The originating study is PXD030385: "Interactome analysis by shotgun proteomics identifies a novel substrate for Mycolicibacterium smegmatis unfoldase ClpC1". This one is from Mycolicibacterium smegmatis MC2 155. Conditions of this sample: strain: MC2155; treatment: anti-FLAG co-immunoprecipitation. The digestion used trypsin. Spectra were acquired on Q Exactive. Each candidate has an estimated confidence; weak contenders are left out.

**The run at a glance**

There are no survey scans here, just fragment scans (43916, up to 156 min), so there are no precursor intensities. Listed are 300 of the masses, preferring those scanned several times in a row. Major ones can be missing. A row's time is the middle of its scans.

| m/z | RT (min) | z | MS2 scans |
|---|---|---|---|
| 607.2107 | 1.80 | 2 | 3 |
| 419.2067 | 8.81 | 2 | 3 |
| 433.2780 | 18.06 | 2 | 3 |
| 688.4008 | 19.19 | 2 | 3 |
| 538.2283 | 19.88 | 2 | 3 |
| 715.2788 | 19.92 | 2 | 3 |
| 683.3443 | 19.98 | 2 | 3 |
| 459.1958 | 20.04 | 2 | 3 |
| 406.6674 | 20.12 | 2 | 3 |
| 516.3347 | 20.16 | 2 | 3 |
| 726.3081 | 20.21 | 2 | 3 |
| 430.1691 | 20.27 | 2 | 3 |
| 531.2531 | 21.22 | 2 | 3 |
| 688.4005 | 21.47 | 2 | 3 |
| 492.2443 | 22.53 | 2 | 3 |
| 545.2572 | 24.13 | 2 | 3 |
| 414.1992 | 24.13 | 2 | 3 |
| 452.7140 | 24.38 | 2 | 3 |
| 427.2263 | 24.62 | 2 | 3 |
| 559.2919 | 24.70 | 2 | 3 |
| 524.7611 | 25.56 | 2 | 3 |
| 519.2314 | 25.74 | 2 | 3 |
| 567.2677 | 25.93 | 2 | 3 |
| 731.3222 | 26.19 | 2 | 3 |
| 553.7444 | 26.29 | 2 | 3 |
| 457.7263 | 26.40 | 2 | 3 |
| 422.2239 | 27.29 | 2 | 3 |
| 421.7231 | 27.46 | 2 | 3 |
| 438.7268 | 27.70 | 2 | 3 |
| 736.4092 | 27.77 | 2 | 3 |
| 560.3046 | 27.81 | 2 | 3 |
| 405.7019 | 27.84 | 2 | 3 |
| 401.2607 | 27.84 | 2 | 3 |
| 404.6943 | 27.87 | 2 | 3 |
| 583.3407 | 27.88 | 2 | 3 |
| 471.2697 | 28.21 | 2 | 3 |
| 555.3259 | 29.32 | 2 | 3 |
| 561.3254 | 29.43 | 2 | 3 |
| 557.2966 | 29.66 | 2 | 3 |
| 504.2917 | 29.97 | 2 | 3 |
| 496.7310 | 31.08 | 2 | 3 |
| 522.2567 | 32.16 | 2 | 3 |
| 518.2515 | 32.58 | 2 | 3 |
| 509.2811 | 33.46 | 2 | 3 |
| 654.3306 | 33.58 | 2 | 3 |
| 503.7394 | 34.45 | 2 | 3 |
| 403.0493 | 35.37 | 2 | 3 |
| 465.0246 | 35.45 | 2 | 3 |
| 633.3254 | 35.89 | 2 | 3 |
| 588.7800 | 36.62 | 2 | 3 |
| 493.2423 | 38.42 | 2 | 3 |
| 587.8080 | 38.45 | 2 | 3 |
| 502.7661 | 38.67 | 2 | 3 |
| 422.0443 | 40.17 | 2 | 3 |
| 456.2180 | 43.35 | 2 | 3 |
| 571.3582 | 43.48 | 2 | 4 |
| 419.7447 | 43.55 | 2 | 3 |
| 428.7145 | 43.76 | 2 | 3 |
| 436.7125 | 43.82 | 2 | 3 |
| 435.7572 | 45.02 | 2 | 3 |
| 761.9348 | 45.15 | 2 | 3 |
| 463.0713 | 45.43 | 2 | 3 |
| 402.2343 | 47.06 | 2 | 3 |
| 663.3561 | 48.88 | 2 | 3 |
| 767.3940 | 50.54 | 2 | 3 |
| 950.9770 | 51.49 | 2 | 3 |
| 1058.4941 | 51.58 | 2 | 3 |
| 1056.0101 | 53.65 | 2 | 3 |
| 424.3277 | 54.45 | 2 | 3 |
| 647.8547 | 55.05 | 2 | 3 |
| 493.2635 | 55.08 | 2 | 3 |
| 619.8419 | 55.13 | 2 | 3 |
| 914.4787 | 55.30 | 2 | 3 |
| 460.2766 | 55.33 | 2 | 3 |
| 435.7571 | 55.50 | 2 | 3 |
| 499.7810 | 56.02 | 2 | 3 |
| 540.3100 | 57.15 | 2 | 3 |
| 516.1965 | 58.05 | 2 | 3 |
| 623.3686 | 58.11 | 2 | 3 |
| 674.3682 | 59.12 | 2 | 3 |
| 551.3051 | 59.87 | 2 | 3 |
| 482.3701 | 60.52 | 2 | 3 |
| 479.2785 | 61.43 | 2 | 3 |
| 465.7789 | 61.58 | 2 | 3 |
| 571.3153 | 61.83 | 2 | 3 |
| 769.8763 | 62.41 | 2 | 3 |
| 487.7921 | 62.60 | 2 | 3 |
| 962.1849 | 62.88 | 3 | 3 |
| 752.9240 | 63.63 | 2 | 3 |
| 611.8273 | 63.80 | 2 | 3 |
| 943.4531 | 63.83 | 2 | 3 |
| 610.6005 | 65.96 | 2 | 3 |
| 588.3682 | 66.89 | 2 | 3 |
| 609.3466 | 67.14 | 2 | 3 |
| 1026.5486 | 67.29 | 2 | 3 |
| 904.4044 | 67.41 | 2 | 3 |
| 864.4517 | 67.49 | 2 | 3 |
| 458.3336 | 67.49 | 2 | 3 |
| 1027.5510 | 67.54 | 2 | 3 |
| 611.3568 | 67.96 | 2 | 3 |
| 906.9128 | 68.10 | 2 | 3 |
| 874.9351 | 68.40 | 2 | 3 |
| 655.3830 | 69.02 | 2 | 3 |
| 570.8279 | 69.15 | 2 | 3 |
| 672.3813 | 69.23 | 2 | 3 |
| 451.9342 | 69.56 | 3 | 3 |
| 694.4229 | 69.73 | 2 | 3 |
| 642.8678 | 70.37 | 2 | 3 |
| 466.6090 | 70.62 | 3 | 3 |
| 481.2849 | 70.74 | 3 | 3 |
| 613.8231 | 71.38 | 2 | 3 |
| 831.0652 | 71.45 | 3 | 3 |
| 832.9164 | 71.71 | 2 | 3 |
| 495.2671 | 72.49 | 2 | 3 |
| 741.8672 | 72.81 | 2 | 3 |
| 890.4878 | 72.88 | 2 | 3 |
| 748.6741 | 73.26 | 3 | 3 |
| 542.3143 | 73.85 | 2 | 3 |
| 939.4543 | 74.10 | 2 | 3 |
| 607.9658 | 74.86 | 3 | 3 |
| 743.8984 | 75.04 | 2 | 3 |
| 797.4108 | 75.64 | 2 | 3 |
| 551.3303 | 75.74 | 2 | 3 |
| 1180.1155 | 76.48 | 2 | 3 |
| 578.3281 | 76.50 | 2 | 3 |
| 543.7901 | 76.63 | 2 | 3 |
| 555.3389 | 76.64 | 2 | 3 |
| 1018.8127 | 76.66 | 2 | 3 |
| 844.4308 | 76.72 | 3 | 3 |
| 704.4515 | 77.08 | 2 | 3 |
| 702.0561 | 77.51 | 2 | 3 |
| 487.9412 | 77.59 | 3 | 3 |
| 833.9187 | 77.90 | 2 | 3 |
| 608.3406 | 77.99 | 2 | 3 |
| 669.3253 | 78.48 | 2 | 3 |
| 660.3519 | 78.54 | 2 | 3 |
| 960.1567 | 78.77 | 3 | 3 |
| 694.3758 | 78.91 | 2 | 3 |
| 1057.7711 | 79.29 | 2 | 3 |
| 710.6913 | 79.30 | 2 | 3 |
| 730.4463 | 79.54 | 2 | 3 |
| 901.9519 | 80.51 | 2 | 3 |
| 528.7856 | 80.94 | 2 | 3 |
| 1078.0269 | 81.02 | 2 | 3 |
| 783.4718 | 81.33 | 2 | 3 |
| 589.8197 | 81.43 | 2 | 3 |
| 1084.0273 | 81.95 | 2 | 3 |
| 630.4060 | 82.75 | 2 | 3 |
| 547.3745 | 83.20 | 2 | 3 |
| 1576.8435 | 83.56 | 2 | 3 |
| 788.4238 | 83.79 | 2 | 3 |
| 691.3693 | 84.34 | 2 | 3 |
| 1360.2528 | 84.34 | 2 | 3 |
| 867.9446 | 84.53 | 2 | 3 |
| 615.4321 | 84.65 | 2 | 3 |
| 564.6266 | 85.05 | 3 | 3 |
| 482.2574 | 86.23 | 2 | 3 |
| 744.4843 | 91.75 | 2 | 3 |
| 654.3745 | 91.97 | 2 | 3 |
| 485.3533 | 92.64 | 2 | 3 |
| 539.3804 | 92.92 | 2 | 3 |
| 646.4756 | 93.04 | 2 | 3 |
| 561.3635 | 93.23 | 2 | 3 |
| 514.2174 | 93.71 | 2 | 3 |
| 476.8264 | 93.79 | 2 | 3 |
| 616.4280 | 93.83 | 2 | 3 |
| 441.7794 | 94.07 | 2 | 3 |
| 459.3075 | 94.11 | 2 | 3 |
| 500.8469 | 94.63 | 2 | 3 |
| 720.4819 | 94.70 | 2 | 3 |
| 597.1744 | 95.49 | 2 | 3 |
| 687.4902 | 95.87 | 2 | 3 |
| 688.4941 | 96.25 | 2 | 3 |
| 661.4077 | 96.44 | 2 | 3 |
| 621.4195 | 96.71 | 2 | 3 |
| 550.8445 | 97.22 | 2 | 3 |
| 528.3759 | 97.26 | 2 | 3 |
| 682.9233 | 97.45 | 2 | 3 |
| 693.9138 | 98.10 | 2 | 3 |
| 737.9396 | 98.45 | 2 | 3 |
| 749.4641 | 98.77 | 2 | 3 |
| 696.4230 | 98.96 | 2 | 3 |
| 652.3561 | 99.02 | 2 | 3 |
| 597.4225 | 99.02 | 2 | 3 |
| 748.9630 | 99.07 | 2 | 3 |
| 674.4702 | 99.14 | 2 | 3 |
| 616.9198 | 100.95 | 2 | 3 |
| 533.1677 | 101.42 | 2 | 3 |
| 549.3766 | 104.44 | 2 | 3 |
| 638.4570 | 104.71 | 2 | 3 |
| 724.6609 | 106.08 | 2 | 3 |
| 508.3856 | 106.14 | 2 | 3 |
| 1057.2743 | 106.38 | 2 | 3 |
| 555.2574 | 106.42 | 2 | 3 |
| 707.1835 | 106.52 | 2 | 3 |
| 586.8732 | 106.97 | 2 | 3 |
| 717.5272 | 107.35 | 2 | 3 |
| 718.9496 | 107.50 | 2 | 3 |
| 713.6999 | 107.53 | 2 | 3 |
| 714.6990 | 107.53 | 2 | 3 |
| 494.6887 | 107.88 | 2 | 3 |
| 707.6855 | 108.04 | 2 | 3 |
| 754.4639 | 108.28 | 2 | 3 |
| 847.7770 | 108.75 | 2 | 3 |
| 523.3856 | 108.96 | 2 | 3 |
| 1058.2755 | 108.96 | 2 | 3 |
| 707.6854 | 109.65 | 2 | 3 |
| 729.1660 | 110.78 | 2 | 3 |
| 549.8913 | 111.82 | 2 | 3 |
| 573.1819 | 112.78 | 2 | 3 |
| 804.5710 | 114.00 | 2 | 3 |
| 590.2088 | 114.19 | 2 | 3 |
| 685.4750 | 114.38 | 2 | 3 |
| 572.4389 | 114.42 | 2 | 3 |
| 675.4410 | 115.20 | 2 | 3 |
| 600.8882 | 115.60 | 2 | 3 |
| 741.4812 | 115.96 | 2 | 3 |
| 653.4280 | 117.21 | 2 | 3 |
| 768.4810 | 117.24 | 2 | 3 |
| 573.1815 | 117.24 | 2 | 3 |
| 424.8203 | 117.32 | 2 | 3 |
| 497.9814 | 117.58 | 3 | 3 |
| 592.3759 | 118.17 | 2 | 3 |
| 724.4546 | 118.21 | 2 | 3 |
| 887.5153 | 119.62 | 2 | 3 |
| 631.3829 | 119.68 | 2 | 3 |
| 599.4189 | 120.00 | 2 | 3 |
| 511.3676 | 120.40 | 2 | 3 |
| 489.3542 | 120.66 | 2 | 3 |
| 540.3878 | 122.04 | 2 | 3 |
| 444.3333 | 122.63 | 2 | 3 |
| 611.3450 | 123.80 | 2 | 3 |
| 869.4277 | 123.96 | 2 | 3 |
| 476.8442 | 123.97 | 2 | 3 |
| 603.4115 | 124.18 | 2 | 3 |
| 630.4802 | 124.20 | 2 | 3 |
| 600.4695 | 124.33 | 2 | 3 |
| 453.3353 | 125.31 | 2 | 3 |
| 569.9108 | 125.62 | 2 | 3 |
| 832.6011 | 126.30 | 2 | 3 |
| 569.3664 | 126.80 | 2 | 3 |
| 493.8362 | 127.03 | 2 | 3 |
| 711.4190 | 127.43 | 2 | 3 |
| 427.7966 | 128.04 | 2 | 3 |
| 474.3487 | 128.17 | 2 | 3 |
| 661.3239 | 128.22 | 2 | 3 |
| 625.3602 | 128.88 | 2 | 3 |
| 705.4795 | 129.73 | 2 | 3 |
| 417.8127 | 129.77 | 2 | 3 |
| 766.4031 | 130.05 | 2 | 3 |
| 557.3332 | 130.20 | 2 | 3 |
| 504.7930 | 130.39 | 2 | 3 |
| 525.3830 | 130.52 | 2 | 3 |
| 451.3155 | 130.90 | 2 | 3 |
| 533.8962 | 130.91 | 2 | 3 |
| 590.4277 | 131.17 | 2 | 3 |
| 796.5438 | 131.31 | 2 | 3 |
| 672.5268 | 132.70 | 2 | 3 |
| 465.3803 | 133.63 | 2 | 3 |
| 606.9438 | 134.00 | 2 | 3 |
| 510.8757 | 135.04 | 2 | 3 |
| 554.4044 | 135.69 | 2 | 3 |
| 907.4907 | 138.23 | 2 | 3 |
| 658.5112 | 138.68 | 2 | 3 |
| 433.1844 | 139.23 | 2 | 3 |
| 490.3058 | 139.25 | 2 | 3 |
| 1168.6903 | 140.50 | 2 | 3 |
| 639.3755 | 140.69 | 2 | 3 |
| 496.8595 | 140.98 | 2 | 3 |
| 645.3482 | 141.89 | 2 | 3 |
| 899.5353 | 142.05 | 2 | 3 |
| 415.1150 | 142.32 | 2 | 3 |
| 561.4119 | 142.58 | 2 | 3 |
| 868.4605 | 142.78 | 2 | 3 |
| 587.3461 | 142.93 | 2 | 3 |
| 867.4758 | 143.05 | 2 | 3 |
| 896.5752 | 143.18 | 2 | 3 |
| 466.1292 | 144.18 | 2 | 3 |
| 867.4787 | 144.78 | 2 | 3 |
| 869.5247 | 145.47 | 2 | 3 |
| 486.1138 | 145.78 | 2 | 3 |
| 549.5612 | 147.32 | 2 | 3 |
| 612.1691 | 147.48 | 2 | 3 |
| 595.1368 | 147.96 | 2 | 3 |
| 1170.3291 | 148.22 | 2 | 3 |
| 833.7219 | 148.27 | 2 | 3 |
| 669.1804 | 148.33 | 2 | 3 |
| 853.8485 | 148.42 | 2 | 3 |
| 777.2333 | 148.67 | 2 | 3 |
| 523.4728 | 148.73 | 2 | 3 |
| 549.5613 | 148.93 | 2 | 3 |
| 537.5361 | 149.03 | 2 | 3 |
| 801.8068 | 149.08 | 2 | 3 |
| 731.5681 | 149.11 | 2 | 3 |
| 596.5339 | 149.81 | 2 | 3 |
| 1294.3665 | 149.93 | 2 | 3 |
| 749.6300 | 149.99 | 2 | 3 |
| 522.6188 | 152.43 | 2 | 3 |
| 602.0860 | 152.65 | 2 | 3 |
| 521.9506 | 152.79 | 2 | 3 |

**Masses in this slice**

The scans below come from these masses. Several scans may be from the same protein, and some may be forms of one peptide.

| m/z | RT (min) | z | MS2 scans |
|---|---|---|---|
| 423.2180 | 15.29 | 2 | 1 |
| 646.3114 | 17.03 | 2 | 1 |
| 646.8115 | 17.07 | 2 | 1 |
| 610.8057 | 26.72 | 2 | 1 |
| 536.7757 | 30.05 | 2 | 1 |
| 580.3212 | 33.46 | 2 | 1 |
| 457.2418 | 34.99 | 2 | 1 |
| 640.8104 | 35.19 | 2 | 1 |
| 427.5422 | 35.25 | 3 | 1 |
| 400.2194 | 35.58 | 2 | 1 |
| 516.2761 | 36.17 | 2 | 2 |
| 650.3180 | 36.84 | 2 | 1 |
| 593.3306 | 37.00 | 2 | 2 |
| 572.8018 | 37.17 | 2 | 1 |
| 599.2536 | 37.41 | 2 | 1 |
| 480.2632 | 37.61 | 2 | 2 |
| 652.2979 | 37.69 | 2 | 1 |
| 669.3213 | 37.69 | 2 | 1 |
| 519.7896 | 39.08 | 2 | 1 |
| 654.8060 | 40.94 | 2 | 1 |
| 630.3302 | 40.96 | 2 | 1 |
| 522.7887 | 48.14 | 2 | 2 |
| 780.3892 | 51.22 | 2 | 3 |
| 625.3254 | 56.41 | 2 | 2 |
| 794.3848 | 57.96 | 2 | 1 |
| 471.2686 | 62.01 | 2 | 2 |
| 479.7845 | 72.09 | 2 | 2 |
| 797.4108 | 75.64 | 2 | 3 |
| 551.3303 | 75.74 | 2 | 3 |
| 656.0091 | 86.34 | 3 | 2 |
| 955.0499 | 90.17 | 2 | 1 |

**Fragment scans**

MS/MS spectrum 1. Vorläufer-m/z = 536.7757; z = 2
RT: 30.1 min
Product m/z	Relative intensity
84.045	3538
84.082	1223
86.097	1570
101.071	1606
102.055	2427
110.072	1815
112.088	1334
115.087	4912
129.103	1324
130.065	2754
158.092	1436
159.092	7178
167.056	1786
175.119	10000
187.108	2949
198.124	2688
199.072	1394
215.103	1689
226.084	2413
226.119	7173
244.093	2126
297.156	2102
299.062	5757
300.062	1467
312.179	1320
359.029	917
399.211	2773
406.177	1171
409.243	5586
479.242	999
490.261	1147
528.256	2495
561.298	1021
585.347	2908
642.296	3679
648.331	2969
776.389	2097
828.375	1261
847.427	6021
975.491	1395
Match: PQAQSATVDR - 0.99
Fragment annotation: {"y1": 175.119, "b2": 226.119, "y8": 847.427, "Q-17 immonium": 84.045, "y6": 648.331, "a2": 198.124, "precursor-17(2+)": 528.256, "b3": 297.156, "y7": 776.389, "Q immonium": 101.071, "y1-17": 158.092, "y9": 975.491, "R-17 immonium": 112.088, "y4": 490.261, "y5": 561.298, "y9-18(2+)": 479.242}

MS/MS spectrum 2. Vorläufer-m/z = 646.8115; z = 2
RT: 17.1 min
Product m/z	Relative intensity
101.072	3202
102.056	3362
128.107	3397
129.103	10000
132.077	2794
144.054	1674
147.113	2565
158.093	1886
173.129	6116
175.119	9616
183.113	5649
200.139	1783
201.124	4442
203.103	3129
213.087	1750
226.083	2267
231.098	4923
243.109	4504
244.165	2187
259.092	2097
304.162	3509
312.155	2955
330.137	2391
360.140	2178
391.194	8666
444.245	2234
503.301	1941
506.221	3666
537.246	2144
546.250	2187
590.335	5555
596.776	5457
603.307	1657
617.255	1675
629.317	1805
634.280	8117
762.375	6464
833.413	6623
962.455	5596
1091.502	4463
Match: VTEEAKQDSER at M+1 - 0.99
Fragment annotation: {"y1": 175.119, "y3": 391.194, "y5": 634.280, "y7": 833.413, "y6": 762.375, "a2": 173.129, "b2-18": 183.113, "y8": 962.455, "y10(2+)": 596.776, "internal TE": 231.098, "y9": 1091.502, "b2": 201.124, "y4": 506.221, "y2": 304.162, "E immonium": 102.056, "Q immonium": 101.072, "internal TE-28": 203.103, "b3-18": 312.155, "y9(2+)": 546.250, "internal TEE": 360.140, "y9-18(2+)": 537.246, "internal EE": 259.092, "y1-17": 158.093, "internal AK": 200.139, "internal TE-18": 213.087, "y5-17": 617.255}

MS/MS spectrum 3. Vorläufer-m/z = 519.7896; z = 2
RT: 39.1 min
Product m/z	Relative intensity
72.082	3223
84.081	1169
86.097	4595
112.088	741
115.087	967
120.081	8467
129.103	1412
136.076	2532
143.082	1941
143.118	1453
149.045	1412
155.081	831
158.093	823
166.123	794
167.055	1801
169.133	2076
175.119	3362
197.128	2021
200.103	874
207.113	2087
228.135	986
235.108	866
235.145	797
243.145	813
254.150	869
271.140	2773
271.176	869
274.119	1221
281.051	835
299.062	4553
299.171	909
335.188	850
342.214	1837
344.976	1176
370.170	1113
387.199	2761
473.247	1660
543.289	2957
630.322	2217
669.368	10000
Match: AAAGVPVGPSGR - 0.90
Fragment annotation: {"y7": 669.368, "y1": 175.119, "V immonium": 72.082, "b4": 271.140, "b2": 143.082, "y5": 473.247, "internal AGV": 228.135, "a2": 115.087, "internal AAGV": 299.171, "internal AAG": 200.103, "internal GVP": 254.150, "y7(2+)": 335.188, "y1-17": 158.093, "a4": 243.145, "R-17 immonium": 112.088}

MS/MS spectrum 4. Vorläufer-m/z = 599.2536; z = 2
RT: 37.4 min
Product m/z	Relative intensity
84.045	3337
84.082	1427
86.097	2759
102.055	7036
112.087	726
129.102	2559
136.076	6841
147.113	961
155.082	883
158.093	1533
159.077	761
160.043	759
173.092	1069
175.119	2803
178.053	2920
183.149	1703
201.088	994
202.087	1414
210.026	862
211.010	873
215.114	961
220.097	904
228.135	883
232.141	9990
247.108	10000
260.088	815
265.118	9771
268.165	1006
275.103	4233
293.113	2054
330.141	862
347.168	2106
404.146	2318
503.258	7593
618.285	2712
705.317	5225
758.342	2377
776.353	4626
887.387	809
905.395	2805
Match: EYEASDGVDGR - 0.99
Fragment annotation: {"y2": 232.141, "a2": 265.118, "y5": 503.258, "a1": 102.055, "Y immonium": 136.076, "y7": 705.317, "y8": 776.353, "b2-18": 275.103, "E-18 immonium": 84.045, "y9": 905.395, "y1": 175.119, "y6": 618.285, "y8-18": 758.342, "b3-18": 404.146, "y3": 347.168, "b2": 293.113, "y1-17": 158.093, "internal EA-28": 173.092, "internal EA": 201.088, "y2-17": 215.114, "y3-17": 330.141, "internal SDG": 260.088, "y9-18": 887.387, "internal AS": 159.077, "R-17 immonium": 112.087}

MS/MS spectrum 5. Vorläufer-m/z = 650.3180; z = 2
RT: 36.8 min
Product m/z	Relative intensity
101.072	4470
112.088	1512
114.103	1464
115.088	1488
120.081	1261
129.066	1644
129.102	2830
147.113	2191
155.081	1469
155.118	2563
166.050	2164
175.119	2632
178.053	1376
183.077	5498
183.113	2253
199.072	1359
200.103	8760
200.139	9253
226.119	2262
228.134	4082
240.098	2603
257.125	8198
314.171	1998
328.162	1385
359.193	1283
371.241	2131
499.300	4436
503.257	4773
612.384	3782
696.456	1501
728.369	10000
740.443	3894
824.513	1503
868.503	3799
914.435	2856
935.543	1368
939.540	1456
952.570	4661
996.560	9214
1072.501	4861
Match: NLGTGEPQPSGSR - 0.90
Fragment annotation: {"y7": 728.369, "a2": 200.139, "y11": 1072.501, "y5": 503.257, "Q immonium": 101.072, "b2": 228.134, "y9": 914.435, "y1": 175.119, "R-17 immonium": 112.088}

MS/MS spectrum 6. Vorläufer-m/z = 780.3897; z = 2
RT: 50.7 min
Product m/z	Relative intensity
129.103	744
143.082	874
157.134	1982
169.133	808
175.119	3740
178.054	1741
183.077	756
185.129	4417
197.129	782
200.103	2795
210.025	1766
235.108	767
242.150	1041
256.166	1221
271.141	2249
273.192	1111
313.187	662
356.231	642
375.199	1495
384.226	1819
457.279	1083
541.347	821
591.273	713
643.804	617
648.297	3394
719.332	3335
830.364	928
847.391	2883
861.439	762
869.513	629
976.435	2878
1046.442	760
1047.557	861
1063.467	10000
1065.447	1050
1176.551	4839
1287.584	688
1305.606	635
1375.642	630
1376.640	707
Match: IAAQLSEQAGSEAER - 0.99
Fragment annotation: {"y10": 1063.467, "y11": 1176.551, "b2": 185.129, "y1": 175.119, "y6": 648.297, "y7": 719.332, "y8": 847.391, "y9": 976.435, "internal AQ": 200.103, "internal AAQ": 271.141, "a2": 157.134, "b4": 384.226, "y3": 375.199, "b3": 256.166, "internal QL": 242.150, "y8-17": 830.364, "internal AA": 143.082, "y10-17": 1046.442, "y5": 591.273, "y13 M+1": 1376.640, "y12-17": 1287.584, "internal AQL": 313.187, "a4": 356.231, "y13": 1375.642, "y12-18(2+)": 643.804}

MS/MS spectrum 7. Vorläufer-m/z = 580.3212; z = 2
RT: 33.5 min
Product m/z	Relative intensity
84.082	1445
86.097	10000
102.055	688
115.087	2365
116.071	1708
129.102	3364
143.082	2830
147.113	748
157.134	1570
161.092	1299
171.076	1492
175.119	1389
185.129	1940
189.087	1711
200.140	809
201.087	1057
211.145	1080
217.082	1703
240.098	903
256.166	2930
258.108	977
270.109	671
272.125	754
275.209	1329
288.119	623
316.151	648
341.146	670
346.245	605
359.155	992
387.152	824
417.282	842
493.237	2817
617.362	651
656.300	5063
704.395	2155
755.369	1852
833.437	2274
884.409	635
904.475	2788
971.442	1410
Match: AALAESAEAAKK - 0.99
Fragment annotation: {"L/I immonium": 86.097, "y1-18": 129.102, "b3": 256.166, "b2": 143.082, "y9": 904.475, "a2": 115.087, "y8": 833.437, "y7": 704.395, "internal AL": 185.129, "internal ES": 217.082, "internal AL-28": 157.134, "K-17 immonium": 84.082, "y2": 275.209, "internal AE": 201.087, "internal AESA": 359.155, "y4": 417.282, "internal AK": 200.140, "internal AEA": 272.125, "y1": 147.113, "E immonium": 102.055, "internal AES-18": 270.109, "y6": 617.362, "internal AES": 288.119, "y3": 346.245}
Apparently also in the isolation window: STSEVYGSSSR/2 at m/z 580.27, with y1 175.119, b2 189.087, y5 493.237, y6 656.300, y7 755.369, y8 884.409, y9 971.442

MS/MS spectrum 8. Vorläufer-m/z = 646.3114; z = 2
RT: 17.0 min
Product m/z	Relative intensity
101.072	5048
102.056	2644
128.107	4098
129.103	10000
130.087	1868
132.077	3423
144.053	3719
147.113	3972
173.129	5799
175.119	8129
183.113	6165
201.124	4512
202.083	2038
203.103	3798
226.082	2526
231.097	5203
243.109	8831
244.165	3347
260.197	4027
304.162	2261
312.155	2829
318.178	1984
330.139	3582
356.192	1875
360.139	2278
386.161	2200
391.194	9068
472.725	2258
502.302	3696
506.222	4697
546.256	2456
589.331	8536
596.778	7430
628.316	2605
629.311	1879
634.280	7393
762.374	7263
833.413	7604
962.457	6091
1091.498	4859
Match: VTEEAKQDSER - 0.99
Fragment annotation: {"y3": 391.194, "y1": 175.119, "y7": 833.413, "y10(2+)": 596.778, "y5": 634.280, "y6": 762.374, "b2-18": 183.113, "y8": 962.457, "a2": 173.129, "internal TE": 231.097, "Q immonium": 101.072, "y9": 1091.498, "y4": 506.222, "b2": 201.124, "internal TE-28": 203.103, "b3-18": 312.155, "E immonium": 102.056, "y9(2+)": 546.256, "internal TEE": 360.139, "y2": 304.162, "y8-18(2+)": 472.725}

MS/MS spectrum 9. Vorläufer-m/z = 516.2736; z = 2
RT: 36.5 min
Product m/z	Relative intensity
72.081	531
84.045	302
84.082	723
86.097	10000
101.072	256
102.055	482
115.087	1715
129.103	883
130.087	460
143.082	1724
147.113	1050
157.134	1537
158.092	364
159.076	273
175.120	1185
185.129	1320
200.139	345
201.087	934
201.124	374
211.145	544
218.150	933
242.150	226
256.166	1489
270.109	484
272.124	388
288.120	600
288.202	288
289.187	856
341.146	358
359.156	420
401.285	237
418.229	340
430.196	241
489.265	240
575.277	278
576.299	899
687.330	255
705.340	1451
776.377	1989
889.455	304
Against scan 7, this peptide measures about 128.10 Da lighter. Recurring here: scan 7's b2, b3 and y1. Moved by the same mass: that scan's y3 to 218.150 (y2 here), y4 to 289.187 (y3 here), y6 to 489.265 (y5 here), y7 to 576.299 (y6 here), y8 to 705.340 (y7 here).
Match: AALAESAEAAK - 0.99
Fragment annotation: {"L/I immonium": 86.097, "y8": 776.377, "b2": 143.082, "a2": 115.087, "internal AL-28": 157.134, "b3": 256.166, "y7": 705.340, "internal AL": 185.129, "y1": 147.113, "internal AE": 201.087, "y2": 218.150, "y6": 576.299, "y1-18": 129.103, "y3": 289.187, "K-17 immonium": 84.082, "internal AES": 288.120, "internal AES-18": 270.109, "E immonium": 102.055, "y1-17": 130.087, "internal AESA": 359.156, "internal AEA": 272.124, "y2-17": 201.124, "y2-18": 200.139, "y4": 418.229, "y9": 889.455, "E-18 immonium": 84.045, "internal SA": 159.076, "y7-18": 687.330, "y5": 489.265}

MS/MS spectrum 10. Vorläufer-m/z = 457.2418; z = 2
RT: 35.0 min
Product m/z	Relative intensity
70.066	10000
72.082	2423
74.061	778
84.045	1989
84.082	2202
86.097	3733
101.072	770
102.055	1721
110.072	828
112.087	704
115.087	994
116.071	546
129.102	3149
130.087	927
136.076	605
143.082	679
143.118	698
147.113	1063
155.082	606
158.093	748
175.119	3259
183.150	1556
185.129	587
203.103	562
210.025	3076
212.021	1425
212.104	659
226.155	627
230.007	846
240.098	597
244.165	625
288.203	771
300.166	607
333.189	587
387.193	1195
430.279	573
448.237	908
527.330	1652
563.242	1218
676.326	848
Match: QEEPGVVR - 0.90
Fragment annotation: {"P immonium": 70.066, "y1": 175.119, "V immonium": 72.082, "E-18 immonium": 84.045, "E immonium": 102.055, "y5": 527.330, "precursor-18(2+)": 448.237, "a1": 101.072, "y1-17": 158.093, "R-17 immonium": 112.087, "b2-18": 240.098, "y4": 430.279}

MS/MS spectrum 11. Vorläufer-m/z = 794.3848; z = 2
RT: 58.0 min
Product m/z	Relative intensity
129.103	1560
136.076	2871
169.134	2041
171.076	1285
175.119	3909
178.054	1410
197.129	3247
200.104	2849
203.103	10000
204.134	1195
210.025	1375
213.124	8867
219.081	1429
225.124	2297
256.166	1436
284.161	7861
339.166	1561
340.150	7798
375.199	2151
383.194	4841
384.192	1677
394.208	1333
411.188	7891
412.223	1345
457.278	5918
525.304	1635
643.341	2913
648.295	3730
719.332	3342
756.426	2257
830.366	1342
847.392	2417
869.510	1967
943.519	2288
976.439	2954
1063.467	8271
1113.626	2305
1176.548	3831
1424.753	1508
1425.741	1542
Against scan 6, the neutral mass is about 27.99 Da heavier. The peaks in common include that scan's y1, y3, y6, y7, y8, y9, y10 and y11. Shifted by that mass: scan 6's b2 to 213.124, b3 to 284.161, b4 to 412.223.
Match: [+27.9949]-IAAQLSEQAGSEAER - 0.80; alternatively something else - 0.20
Fragment annotation: {"b2": 213.124, "y10": 1063.467, "b3": 284.161, "y1": 175.119, "y11": 1176.548, "y6": 648.295, "y7": 719.332, "y9": 976.439, "internal AQ": 200.104, "y8": 847.392, "y3": 375.199, "b5": 525.304, "a3": 256.166, "b4": 412.223, "y8-17": 830.366, "b4-18": 394.208}

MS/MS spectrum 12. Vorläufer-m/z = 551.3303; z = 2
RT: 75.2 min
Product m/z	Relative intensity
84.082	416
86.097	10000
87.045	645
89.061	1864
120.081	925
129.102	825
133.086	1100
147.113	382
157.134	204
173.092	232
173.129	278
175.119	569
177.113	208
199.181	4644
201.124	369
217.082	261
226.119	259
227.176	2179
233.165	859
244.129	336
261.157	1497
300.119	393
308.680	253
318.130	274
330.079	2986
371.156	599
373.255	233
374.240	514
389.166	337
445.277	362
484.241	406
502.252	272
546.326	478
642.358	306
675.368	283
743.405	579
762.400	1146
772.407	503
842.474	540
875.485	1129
Match: LLLSETALNK - 0.99
Fragment annotation: {"L/I immonium": 86.097, "a2": 199.181, "b2": 227.176, "y2": 261.157, "y7": 762.400, "y8": 875.485, "y1-18": 129.102, "y3": 374.240, "y5": 546.326, "K-17 immonium": 84.082, "internal SET-18": 300.119, "y1": 147.113, "internal LS": 201.124, "y4": 445.277, "internal SETA": 389.166, "y2-17": 244.129, "y6": 675.368, "internal LS-28": 173.129, "internal SET": 318.130, "internal SE": 217.082, "internal TA": 173.092}

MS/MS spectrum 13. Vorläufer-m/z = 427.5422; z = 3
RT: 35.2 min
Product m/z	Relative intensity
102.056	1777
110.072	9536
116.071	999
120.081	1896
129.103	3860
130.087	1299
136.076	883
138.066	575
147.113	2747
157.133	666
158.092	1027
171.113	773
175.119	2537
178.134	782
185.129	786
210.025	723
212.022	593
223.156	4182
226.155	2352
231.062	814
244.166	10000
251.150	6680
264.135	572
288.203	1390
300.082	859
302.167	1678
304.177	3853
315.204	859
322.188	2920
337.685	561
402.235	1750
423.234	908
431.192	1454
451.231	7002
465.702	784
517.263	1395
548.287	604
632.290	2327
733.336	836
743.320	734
Match: HLAEPTDDSAPK - 0.99
Fragment annotation: {"y2": 244.166, "H immonium": 110.072, "b4": 451.231, "b2": 251.150, "a2": 223.156, "y1-18": 129.103, "b3-18": 304.177, "b3": 322.188, "y1": 147.113, "y2-18": 226.155, "y6": 632.290, "E immonium": 102.056, "y4": 402.235, "b8-18(2+)": 431.192, "y5": 517.263, "y1-17": 130.087, "a4": 423.234, "y3": 315.204, "y7": 733.336, "internal DD": 231.062, "internal LA": 185.129, "internal LA-28": 157.133, "b5": 548.287}

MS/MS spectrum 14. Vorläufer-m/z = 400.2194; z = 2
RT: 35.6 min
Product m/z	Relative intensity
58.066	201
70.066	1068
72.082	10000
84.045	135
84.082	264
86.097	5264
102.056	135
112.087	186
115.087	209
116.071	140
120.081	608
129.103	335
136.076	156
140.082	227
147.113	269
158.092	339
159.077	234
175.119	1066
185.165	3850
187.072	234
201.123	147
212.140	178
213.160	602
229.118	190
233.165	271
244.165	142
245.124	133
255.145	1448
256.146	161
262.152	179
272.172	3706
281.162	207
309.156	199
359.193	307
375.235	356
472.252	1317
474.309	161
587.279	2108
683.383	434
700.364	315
Match: VLDAEPR - 0.99
Fragment annotation: {"V immonium": 72.082, "L/I immonium": 86.097, "a2": 185.165, "y2": 272.172, "y5": 587.279, "y2-17": 255.145, "y4": 472.252, "P immonium": 70.066, "y1": 175.119, "b2": 213.160, "y1-17": 158.092, "y6": 700.364, "internal DA": 187.072, "internal DA-28": 159.077, "internal LD": 229.118, "R-17 immonium": 112.087, "internal LD-28": 201.123, "E immonium": 102.056, "E-18 immonium": 84.045}

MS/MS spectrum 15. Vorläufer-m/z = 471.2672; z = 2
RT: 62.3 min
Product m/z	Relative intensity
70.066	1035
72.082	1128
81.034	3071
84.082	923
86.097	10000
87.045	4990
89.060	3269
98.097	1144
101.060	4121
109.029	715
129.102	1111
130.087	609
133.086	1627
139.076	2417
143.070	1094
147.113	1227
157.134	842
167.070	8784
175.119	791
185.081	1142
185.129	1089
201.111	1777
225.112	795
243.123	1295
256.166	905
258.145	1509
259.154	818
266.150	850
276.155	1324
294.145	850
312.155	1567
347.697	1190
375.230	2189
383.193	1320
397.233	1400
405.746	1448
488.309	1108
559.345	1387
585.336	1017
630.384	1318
Match: [-17.0265]-QSLAALVEK - 0.90
Fragment annotation: {"L/I immonium": 86.097, "b3": 312.155, "y2-18": 258.145, "y5": 559.345, "y2": 276.155, "b4": 383.193, "y6": 630.384, "y1": 147.113, "V immonium": 72.082, "y1-18": 129.102, "y4": 488.309, "K-17 immonium": 84.082, "internal LAA": 256.166, "b3-18": 294.145, "y1-17": 130.087}

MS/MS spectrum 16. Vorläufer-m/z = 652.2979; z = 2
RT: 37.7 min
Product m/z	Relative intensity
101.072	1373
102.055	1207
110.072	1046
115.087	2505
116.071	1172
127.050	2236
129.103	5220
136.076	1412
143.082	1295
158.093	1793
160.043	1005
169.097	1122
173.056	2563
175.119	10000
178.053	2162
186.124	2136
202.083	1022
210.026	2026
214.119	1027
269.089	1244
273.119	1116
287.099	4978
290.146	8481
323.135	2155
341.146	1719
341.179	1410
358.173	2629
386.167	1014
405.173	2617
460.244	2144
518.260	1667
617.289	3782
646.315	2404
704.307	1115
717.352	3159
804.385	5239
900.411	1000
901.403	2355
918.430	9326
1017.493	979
Match: GDNVNSAQIDDR - 0.99
Fragment annotation: {"y1": 175.119, "y8": 918.430, "y2": 290.146, "y7": 804.385, "b3": 287.099, "y6": 717.352, "a4": 358.173, "y3": 405.173, "b2": 173.056, "y5": 646.315, "y8-17": 901.403, "internal NV-28": 186.124, "y1-17": 158.093, "y4": 518.260, "Q immonium": 101.072, "b3-18": 269.089, "y2-17": 273.119, "internal NV": 214.119, "internal NS": 202.083, "b4": 386.167, "y8-18": 900.411, "y9": 1017.493}

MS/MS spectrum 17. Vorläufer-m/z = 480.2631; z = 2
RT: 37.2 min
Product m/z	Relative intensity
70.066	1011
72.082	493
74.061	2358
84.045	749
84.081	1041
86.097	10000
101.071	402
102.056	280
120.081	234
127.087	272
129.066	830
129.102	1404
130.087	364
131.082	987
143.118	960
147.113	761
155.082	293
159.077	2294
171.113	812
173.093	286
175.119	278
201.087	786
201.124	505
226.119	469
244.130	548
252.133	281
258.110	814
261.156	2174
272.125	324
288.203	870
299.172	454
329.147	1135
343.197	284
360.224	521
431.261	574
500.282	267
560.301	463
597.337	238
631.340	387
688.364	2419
Match: TGLGAEAVNK - 0.99
Fragment annotation: {"L/I immonium": 86.097, "y7": 688.364, "a1": 74.061, "b2": 159.077, "y2": 261.156, "y1-18": 129.102, "internal GAEA": 329.147, "K-17 immonium": 84.081, "a2": 131.082, "internal GL-28": 143.118, "internal GA": 129.066, "internal GAE": 258.110, "internal GL": 171.113, "internal AE": 201.087, "y1": 147.113, "E-18 immonium": 84.045, "y4": 431.261, "y2-17": 244.130, "y3": 360.224, "V immonium": 72.082, "y5": 560.301, "internal GLGA": 299.172, "internal GA-28": 101.071, "y6": 631.340, "y1-17": 130.087, "internal AEA": 272.125, "internal AE-28": 173.093, "y3-17": 343.197, "E immonium": 102.056}

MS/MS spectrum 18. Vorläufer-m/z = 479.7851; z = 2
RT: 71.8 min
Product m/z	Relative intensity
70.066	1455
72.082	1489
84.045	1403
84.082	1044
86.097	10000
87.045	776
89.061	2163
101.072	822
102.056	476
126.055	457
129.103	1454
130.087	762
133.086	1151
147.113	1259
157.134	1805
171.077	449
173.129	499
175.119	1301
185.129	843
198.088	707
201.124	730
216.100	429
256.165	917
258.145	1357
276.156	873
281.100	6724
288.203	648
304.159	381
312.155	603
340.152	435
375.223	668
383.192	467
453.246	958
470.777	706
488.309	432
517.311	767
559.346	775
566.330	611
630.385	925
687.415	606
Compared with scan 15, this peptide measures about 17.04 Da heavier. Shared peaks include that scan's y1, y2, y4, y5 and y6.
Match: QSLAALVEK - 0.99
Fragment annotation: {"L/I immonium": 86.097, "internal LA-28": 157.134, "V immonium": 72.082, "y1-18": 129.103, "E-18 immonium": 84.045, "y2-18": 258.145, "y1": 147.113, "K-17 immonium": 84.082, "b5-18": 453.246, "y6": 630.385, "internal LAA": 256.165, "y2": 276.156, "internal LA": 185.129, "a1": 101.072, "y5": 559.346, "y1-17": 130.087, "internal SL": 201.124, "b2-18": 198.088, "precursor-18(2+)": 470.777, "y3": 375.223, "b6-18": 566.330, "b3-17": 312.155, "internal SL-28": 173.129, "E immonium": 102.056, "b4-17": 383.192, "y4": 488.309, "b2": 216.100}

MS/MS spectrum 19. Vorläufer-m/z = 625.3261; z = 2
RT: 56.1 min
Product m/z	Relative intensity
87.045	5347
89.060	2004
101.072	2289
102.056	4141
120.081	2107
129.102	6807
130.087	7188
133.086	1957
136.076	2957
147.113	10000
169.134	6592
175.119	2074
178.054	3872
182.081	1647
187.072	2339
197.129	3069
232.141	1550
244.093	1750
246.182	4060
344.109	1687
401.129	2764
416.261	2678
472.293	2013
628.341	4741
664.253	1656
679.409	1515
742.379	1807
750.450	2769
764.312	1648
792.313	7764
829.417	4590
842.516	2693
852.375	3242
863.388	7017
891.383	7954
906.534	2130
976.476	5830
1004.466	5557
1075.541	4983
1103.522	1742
Match: [-17.0265]-QIPVSNPDLAGR - 0.90
Fragment annotation: {"b11": 1075.541, "y6": 628.341, "y8": 829.417, "a2": 197.129, "y4": 416.261, "Q immonium": 101.072, "y1": 175.119, "y7": 742.379, "y2": 232.141}

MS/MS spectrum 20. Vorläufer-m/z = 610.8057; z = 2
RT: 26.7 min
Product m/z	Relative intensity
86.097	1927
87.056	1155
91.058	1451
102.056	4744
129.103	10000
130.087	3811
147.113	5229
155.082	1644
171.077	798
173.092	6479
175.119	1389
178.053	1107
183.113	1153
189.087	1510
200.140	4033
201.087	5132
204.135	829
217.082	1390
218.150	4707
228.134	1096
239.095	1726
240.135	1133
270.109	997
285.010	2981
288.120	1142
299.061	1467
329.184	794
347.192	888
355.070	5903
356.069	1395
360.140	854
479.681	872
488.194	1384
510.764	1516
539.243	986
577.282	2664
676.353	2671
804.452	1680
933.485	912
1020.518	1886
Match: AESEKVTEEAK - 0.99
Fragment annotation: {"y1-18": 129.103, "a2": 173.092, "y1": 147.113, "b2": 201.087, "E immonium": 102.056, "y2": 218.150, "y2-18": 200.140, "y1-17": 130.087, "y6": 676.353, "y5": 577.282, "y9": 1020.518, "y7": 804.452, "y9(2+)": 510.764, "internal ES-28": 189.087, "internal ES": 217.082, "b3": 288.120, "b3-18": 270.109, "y8": 933.485, "y3": 347.192, "internal TEE": 360.140, "y3-18": 329.184}

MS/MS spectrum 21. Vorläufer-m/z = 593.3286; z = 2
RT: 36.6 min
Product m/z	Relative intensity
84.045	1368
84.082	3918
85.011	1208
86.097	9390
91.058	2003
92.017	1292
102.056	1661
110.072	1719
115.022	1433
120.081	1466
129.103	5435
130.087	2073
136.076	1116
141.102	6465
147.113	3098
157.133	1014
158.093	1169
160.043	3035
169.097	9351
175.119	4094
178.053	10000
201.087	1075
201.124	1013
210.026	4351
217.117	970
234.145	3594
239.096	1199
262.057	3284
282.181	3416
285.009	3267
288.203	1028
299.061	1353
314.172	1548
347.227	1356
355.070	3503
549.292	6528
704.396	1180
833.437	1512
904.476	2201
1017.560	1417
Match: no reliable match

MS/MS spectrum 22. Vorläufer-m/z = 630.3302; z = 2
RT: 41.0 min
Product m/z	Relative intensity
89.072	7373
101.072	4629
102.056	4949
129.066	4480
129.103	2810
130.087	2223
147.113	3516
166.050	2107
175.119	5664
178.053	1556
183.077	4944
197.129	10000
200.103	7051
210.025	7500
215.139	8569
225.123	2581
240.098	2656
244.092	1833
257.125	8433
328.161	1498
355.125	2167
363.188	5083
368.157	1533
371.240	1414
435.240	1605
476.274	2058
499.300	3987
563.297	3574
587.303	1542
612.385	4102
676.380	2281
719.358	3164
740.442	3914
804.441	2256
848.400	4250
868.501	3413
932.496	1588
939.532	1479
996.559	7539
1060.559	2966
Match: AQGAQQIQLM[+15.9949]R - 0.99
Fragment annotation: {"b3": 257.125, "y9-64": 996.559, "b2": 200.103, "y1": 175.119, "b2-17": 183.077, "Q immonium": 101.072, "y5-64": 612.385, "y4-64": 499.300, "y6-64": 740.442, "y4": 563.297, "y7-64": 868.501, "y9": 1060.559, "b3-17": 240.098, "y5": 676.380, "y6": 804.441, "y3": 435.240, "y7": 932.496, "b4": 328.161, "y8-64": 939.532, "y3-64": 371.240}

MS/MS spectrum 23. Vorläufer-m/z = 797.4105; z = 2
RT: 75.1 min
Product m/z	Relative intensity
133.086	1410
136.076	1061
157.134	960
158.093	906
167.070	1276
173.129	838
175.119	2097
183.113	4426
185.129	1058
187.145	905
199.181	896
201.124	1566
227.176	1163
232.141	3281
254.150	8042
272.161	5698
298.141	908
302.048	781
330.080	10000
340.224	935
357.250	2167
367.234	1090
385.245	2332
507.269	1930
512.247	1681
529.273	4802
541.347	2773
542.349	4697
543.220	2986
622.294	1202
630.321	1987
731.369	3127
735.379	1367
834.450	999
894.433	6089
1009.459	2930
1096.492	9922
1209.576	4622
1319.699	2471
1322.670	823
Match: LSALLSDYTTPAEGR - 0.99
Fragment annotation: {"y10": 1096.492, "b3-18": 254.150, "y8": 894.433, "b3": 272.161, "y5": 529.273, "y11": 1209.576, "b2-18": 183.113, "y2": 232.141, "y7": 731.369, "y9": 1009.459, "b4": 385.245, "a4": 357.250, "y1": 175.119, "y6": 630.321, "y5-17": 512.247, "b2": 201.124, "internal LL": 227.176, "b4-18": 367.234, "Y immonium": 136.076, "internal AL": 185.129, "internal AL-28": 157.134, "internal PAE": 298.141, "y1-17": 158.093, "internal LL-28": 199.181, "a2": 173.129, "y12": 1322.670}

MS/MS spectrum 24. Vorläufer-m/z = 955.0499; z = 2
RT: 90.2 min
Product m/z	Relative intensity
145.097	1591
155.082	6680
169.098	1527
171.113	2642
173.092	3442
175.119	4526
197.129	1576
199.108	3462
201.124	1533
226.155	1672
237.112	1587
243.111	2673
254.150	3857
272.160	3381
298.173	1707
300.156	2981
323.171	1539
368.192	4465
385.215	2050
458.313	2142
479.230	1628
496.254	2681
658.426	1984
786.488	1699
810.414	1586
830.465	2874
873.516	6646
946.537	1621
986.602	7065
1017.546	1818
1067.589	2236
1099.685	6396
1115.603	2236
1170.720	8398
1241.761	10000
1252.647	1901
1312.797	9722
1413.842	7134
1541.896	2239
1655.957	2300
Match: PGVNQTAAALLSQTVGLLR - 0.99
Fragment annotation: {"y12": 1241.761, "y13": 1312.797, "y11": 1170.720, "y14": 1413.842, "y9": 986.602, "b2": 155.082, "y8": 873.516, "y10": 1099.685, "y1": 175.119, "b4": 368.192, "b3": 254.150, "internal TA": 173.092, "b5": 496.254, "internal NQ": 243.111, "internal GL": 171.113, "y16": 1655.957, "y15": 1541.896, "y4": 458.313, "y6": 658.426, "y7": 786.488, "a3": 226.155, "b5-17": 479.230, "precursor-17(2+)": 946.537, "internal TA-28": 145.097, "b9": 810.414, "internal LS": 201.124}

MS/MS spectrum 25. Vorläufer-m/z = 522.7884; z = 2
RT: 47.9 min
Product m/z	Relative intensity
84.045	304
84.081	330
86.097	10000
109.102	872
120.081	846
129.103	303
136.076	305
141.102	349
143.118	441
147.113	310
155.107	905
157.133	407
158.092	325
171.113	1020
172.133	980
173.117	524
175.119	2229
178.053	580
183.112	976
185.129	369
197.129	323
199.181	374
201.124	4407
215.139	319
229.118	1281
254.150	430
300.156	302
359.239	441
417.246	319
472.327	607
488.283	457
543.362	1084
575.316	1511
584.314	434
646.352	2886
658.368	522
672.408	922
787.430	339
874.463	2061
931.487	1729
Match: IGSDEALALR - 0.99
Fragment annotation: {"L/I immonium": 86.097, "y1": 175.119, "y8": 874.463, "y9": 931.487, "y5": 543.362, "b2": 171.113, "y6": 672.408, "y4": 472.327, "a2": 143.118, "y3": 359.239, "internal AL-28": 157.133, "internal AL": 185.129, "y7": 787.430, "y1-17": 158.092, "E-18 immonium": 84.045}

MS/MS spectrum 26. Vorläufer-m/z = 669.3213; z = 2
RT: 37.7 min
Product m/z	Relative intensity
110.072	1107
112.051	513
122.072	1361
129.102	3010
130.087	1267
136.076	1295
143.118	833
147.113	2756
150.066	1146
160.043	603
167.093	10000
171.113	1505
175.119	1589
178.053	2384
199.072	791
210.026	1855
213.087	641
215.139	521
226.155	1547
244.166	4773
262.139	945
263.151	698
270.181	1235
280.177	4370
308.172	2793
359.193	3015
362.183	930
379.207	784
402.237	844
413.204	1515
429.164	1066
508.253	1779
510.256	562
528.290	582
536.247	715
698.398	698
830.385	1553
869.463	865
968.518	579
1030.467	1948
Compared with scan 13, the neutral mass is about 57.02 Da heavier. Recurring here: that scan's y1, y2 and y4. Shifted by that mass: scan 13's b2 to 308.172, b3 to 379.207, b4 to 508.253.
Match: [+57.0215]-HLAEPTDDSAPK - 0.70; alternatively something else - 0.30
Fragment annotation: {"a1": 167.093, "y2": 244.166, "a2": 280.177, "y1-18": 129.102, "b2": 308.172, "y1": 147.113, "y10": 1030.467, "b4": 508.253, "y8": 830.385, "y2-18": 226.155, "y1-17": 130.087, "H immonium": 110.072, "internal PTDD": 429.164, "y4": 402.237, "b3": 379.207}

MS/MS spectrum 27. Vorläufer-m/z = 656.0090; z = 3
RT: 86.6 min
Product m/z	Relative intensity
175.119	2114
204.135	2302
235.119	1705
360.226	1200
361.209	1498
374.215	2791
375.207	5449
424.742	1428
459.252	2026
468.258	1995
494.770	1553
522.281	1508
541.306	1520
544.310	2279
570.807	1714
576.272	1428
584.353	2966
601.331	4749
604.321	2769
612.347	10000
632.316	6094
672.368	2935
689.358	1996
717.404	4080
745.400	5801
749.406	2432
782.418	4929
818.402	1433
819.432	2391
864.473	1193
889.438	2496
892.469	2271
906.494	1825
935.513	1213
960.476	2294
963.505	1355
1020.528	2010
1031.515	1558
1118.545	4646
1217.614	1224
Match: RGEVVAHVSAAAELSDAQR - 0.99
Fragment annotation: {"b6": 612.347, "b7(2+)": 375.207, "y11": 1118.545, "a6": 584.353, "y3": 374.215, "y8": 889.438, "b7": 749.406, "y9": 960.476, "y1": 175.119, "b9-18(2+)": 459.252, "y6": 689.358, "b9(2+)": 468.258, "y10": 1031.515, "b10-18(2+)": 494.770, "b5": 541.306, "y7": 818.402, "b8(2+)": 424.742, "y5": 576.272, "y12": 1217.614, "b9": 935.513}

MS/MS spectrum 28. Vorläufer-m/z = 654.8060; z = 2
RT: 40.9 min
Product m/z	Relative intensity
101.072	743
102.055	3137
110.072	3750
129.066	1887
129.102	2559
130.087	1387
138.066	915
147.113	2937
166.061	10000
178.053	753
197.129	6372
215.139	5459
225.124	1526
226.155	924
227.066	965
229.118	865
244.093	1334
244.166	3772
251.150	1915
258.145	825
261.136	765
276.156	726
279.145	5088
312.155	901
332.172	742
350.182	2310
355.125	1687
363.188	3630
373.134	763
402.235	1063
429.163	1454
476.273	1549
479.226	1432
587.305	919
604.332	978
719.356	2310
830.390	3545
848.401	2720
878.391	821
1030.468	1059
Compared with scan 13, this peptide measures about 27.99 Da heavier. The peaks in common include scan 13's y1, y2 and y4. Shifted by that mass: scan 13's b2 to 279.145, b3 to 350.182, b4 to 479.226.
Match: [+27.9949]-HLAEPTDDSAPK - 0.90
Fragment annotation: {"b1": 166.061, "b2": 279.145, "y2": 244.166, "H immonium": 110.072, "y8": 830.390, "E immonium": 102.055, "y1": 147.113, "y1-18": 129.102, "b3": 350.182, "a2": 251.150, "internal PTDD": 429.163, "b4": 479.226, "y1-17": 130.087, "y4": 402.235, "y10": 1030.468, "y2-18": 226.155, "a1": 138.066, "b2-18": 261.136, "b3-18": 332.172}

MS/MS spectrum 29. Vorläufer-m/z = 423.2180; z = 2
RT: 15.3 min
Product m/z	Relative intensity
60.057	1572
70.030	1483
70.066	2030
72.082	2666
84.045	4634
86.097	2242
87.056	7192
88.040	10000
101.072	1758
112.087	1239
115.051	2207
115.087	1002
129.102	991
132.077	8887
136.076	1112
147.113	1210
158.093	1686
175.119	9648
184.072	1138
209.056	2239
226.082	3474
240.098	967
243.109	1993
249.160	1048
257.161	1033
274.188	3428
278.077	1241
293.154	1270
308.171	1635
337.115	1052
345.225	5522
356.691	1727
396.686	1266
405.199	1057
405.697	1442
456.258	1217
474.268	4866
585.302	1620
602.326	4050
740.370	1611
Match: NQQEAVR at M+1 - 0.99
Fragment annotation: {"y1": 175.119, "a1": 87.056, "y3": 345.225, "y4": 474.268, "E-18 immonium": 84.045, "y5": 602.326, "b2-17": 226.082, "y2": 274.188, "V immonium": 72.082, "b2": 243.109, "Q immonium": 101.072, "y6-18(2+)": 356.691, "y1-17": 158.093, "y5-17": 585.302, "y5-17(2+)": 293.154, "R-17 immonium": 112.087, "y4-18": 456.258, "y2-17": 257.161}

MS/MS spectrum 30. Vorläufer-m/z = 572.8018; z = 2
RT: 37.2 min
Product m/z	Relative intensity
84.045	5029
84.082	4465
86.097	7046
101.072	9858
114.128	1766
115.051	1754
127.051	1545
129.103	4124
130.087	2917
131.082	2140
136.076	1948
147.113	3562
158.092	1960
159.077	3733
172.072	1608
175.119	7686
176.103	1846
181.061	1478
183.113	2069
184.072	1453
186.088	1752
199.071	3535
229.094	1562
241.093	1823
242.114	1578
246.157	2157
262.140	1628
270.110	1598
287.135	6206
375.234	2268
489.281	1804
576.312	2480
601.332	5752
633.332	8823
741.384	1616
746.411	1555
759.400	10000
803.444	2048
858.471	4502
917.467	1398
Match: TGQVGTPETVR - 0.99
Fragment annotation: {"y7": 759.400, "Q immonium": 101.072, "y1": 175.119, "b3": 287.135, "y5": 601.332, "E-18 immonium": 84.045, "y8": 858.471, "b2": 159.077, "y3": 375.234, "a2": 131.082, "y1-17": 158.092, "y7-18": 741.384, "b3-17": 270.110}

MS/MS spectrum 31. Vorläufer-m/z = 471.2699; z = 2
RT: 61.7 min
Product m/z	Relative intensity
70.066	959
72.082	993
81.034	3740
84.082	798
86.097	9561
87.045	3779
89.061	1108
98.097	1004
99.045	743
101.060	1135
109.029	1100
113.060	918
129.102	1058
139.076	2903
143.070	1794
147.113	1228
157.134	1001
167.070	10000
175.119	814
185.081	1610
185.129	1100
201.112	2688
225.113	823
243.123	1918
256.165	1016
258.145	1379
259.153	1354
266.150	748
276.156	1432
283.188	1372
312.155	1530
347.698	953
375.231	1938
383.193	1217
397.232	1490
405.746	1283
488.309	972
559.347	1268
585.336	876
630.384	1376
The same precursor as scan 15. Shared peaks include scan 15's b3, b4, y1, y2, y4, y5 and y6.
Match: [-17.0265]-QSLAALVEK - 0.99
Fragment annotation: {"L/I immonium": 86.097, "b3": 312.155, "y2": 276.156, "y2-18": 258.145, "y6": 630.384, "y5": 559.347, "y1": 147.113, "b4": 383.193, "y1-18": 129.102, "internal LAA": 256.165, "V immonium": 72.082, "y4": 488.309, "K-17 immonium": 84.082}

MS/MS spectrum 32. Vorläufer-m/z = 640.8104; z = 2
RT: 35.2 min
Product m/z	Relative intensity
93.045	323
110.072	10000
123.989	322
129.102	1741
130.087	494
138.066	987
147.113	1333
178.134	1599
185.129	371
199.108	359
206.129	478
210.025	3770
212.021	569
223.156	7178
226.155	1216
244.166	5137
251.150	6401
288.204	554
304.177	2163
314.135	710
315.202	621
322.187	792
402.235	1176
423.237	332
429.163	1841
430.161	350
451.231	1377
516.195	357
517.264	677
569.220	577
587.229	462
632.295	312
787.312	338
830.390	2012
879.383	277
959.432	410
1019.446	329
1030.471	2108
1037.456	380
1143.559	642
The same neutral mass as scan 13, at another charge and at about the same time. Shared peaks include that scan's b3, b4, y1, y2, y3, y4, y5 and y6.
Match: HLAEPTDDSAPK - 0.99
Fragment annotation: {"H immonium": 110.072, "a2": 223.156, "b2": 251.150, "y2": 244.166, "b3-18": 304.177, "y10": 1030.471, "y8": 830.390, "internal PTDD": 429.163, "y1-18": 129.102, "b4": 451.231, "y1": 147.113, "y2-18": 226.155, "y4": 402.235, "b3": 322.187, "internal PTD": 314.135, "y5": 517.264, "y11": 1143.559, "y3": 315.202, "y1-17": 130.087, "internal PTDDSA": 587.229, "y9": 959.432, "b10": 1037.456, "internal LA": 185.129, "internal PT": 199.108, "internal PTDDS": 516.195, "a4": 423.237, "b10-18": 1019.446, "y6": 632.295, "b8": 879.383}

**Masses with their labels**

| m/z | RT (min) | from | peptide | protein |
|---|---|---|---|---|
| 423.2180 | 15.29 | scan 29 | NQQEAVR at M+1 | atpFH |
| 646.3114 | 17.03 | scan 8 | VTEEAKQDSER | atpFH |
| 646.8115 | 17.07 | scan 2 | VTEEAKQDSER at M+1 | atpFH |
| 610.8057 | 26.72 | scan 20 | AESEKVTEEAK | atpFH |
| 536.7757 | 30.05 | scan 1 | PQAQSATVDR | atpFH |
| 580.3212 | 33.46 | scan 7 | AALAESAEAAKK | atpFH |
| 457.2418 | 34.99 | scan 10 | QEEPGVVR | X-Pro dipeptidyl-peptidase-like protein (I7G909) |
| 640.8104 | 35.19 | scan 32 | HLAEPTDDSAPK | atpFH |
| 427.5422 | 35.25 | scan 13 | HLAEPTDDSAPK | atpFH |
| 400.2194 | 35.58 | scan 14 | VLDAEPR | atpFH |
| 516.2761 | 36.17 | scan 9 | AALAESAEAAK | atpFH |
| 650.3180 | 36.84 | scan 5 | NLGTGEPQPSGSR | X-Pro dipeptidyl-peptidase-like protein (I7G909) |
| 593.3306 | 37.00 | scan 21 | unassigned | - |
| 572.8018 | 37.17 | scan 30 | TGQVGTPETVR | X-Pro dipeptidyl-peptidase-like protein (I7G909) |
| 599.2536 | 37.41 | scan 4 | EYEASDGVDGR | tal |
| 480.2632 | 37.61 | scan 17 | TGLGAEAVNK | atpFH |
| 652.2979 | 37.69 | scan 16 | GDNVNSAQIDDR | ftsH |
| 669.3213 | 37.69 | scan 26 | [+57.0215]-HLAEPTDDSAPK (uncertain) | atpFH, if the peptide is right |
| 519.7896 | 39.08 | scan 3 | AAAGVPVGPSGR | X-Pro dipeptidyl-peptidase-like protein (I7G909) |
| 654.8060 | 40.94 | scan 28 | [+27.9949]-HLAEPTDDSAPK | atpFH |
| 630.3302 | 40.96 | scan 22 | AQGAQQIQLM[+15.9949]R | atpFH |
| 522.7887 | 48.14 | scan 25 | IGSDEALALR | tal |
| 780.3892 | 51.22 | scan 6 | IAAQLSEQAGSEAER | atpFH |
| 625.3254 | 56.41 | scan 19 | [-17.0265]-QIPVSNPDLAGR | ftsH |
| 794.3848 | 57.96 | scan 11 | [+27.9949]-IAAQLSEQAGSEAER (uncertain) | atpFH, if the peptide is right |
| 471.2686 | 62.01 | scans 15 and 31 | [-17.0265]-QSLAALVEK | atpFH |
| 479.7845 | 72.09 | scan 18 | QSLAALVEK | atpFH |
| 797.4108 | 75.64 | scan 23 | LSALLSDYTTPAEGR | atpFH |
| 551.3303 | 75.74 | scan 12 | LLLSETALNK | atpFH |
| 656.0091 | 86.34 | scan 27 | RGEVVAHVSAAAELSDAQR | atpFH |
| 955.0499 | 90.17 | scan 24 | PGVNQTAAALLSQTVGLLR | atpFH |

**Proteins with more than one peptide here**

- Scans 1, 2, 6, 7, 8, 9, 12, 13, 14, 15, 17, 18, 20, 22, 23, 24, 27, 28, 29, 31 and 32: 16 peptides of ATP synthase subunit b-delta (atpFH, A0R203). These scans cover residues 32-50, 67-97, 100-110, 119-128, 140-149, 178-186, 212-233, 302-323, 335-353 and 372-390 of its 445 residues. Scans 11 and 26 may belong here too.
- Scans 3, 5, 10 and 30: 4 peptides of X-Pro dipeptidyl-peptidase-like protein (MSMEI_2581, I7G909). These scans cover residues 186-193, 208-219, 472-482 and 513-525 of its 557 residues.
- Scans 4 and 25: 2 peptides of Transaldolase (tal, A0QWX9). These scans cover residues 97-107 and 220-229 of its 371 residues.
- Scans 16 and 19: 2 peptides of ATP-dependent zinc metalloprotease FtsH (ftsH, I7GG40). These scans cover residues 47-58 and 327-338 of its 770 residues.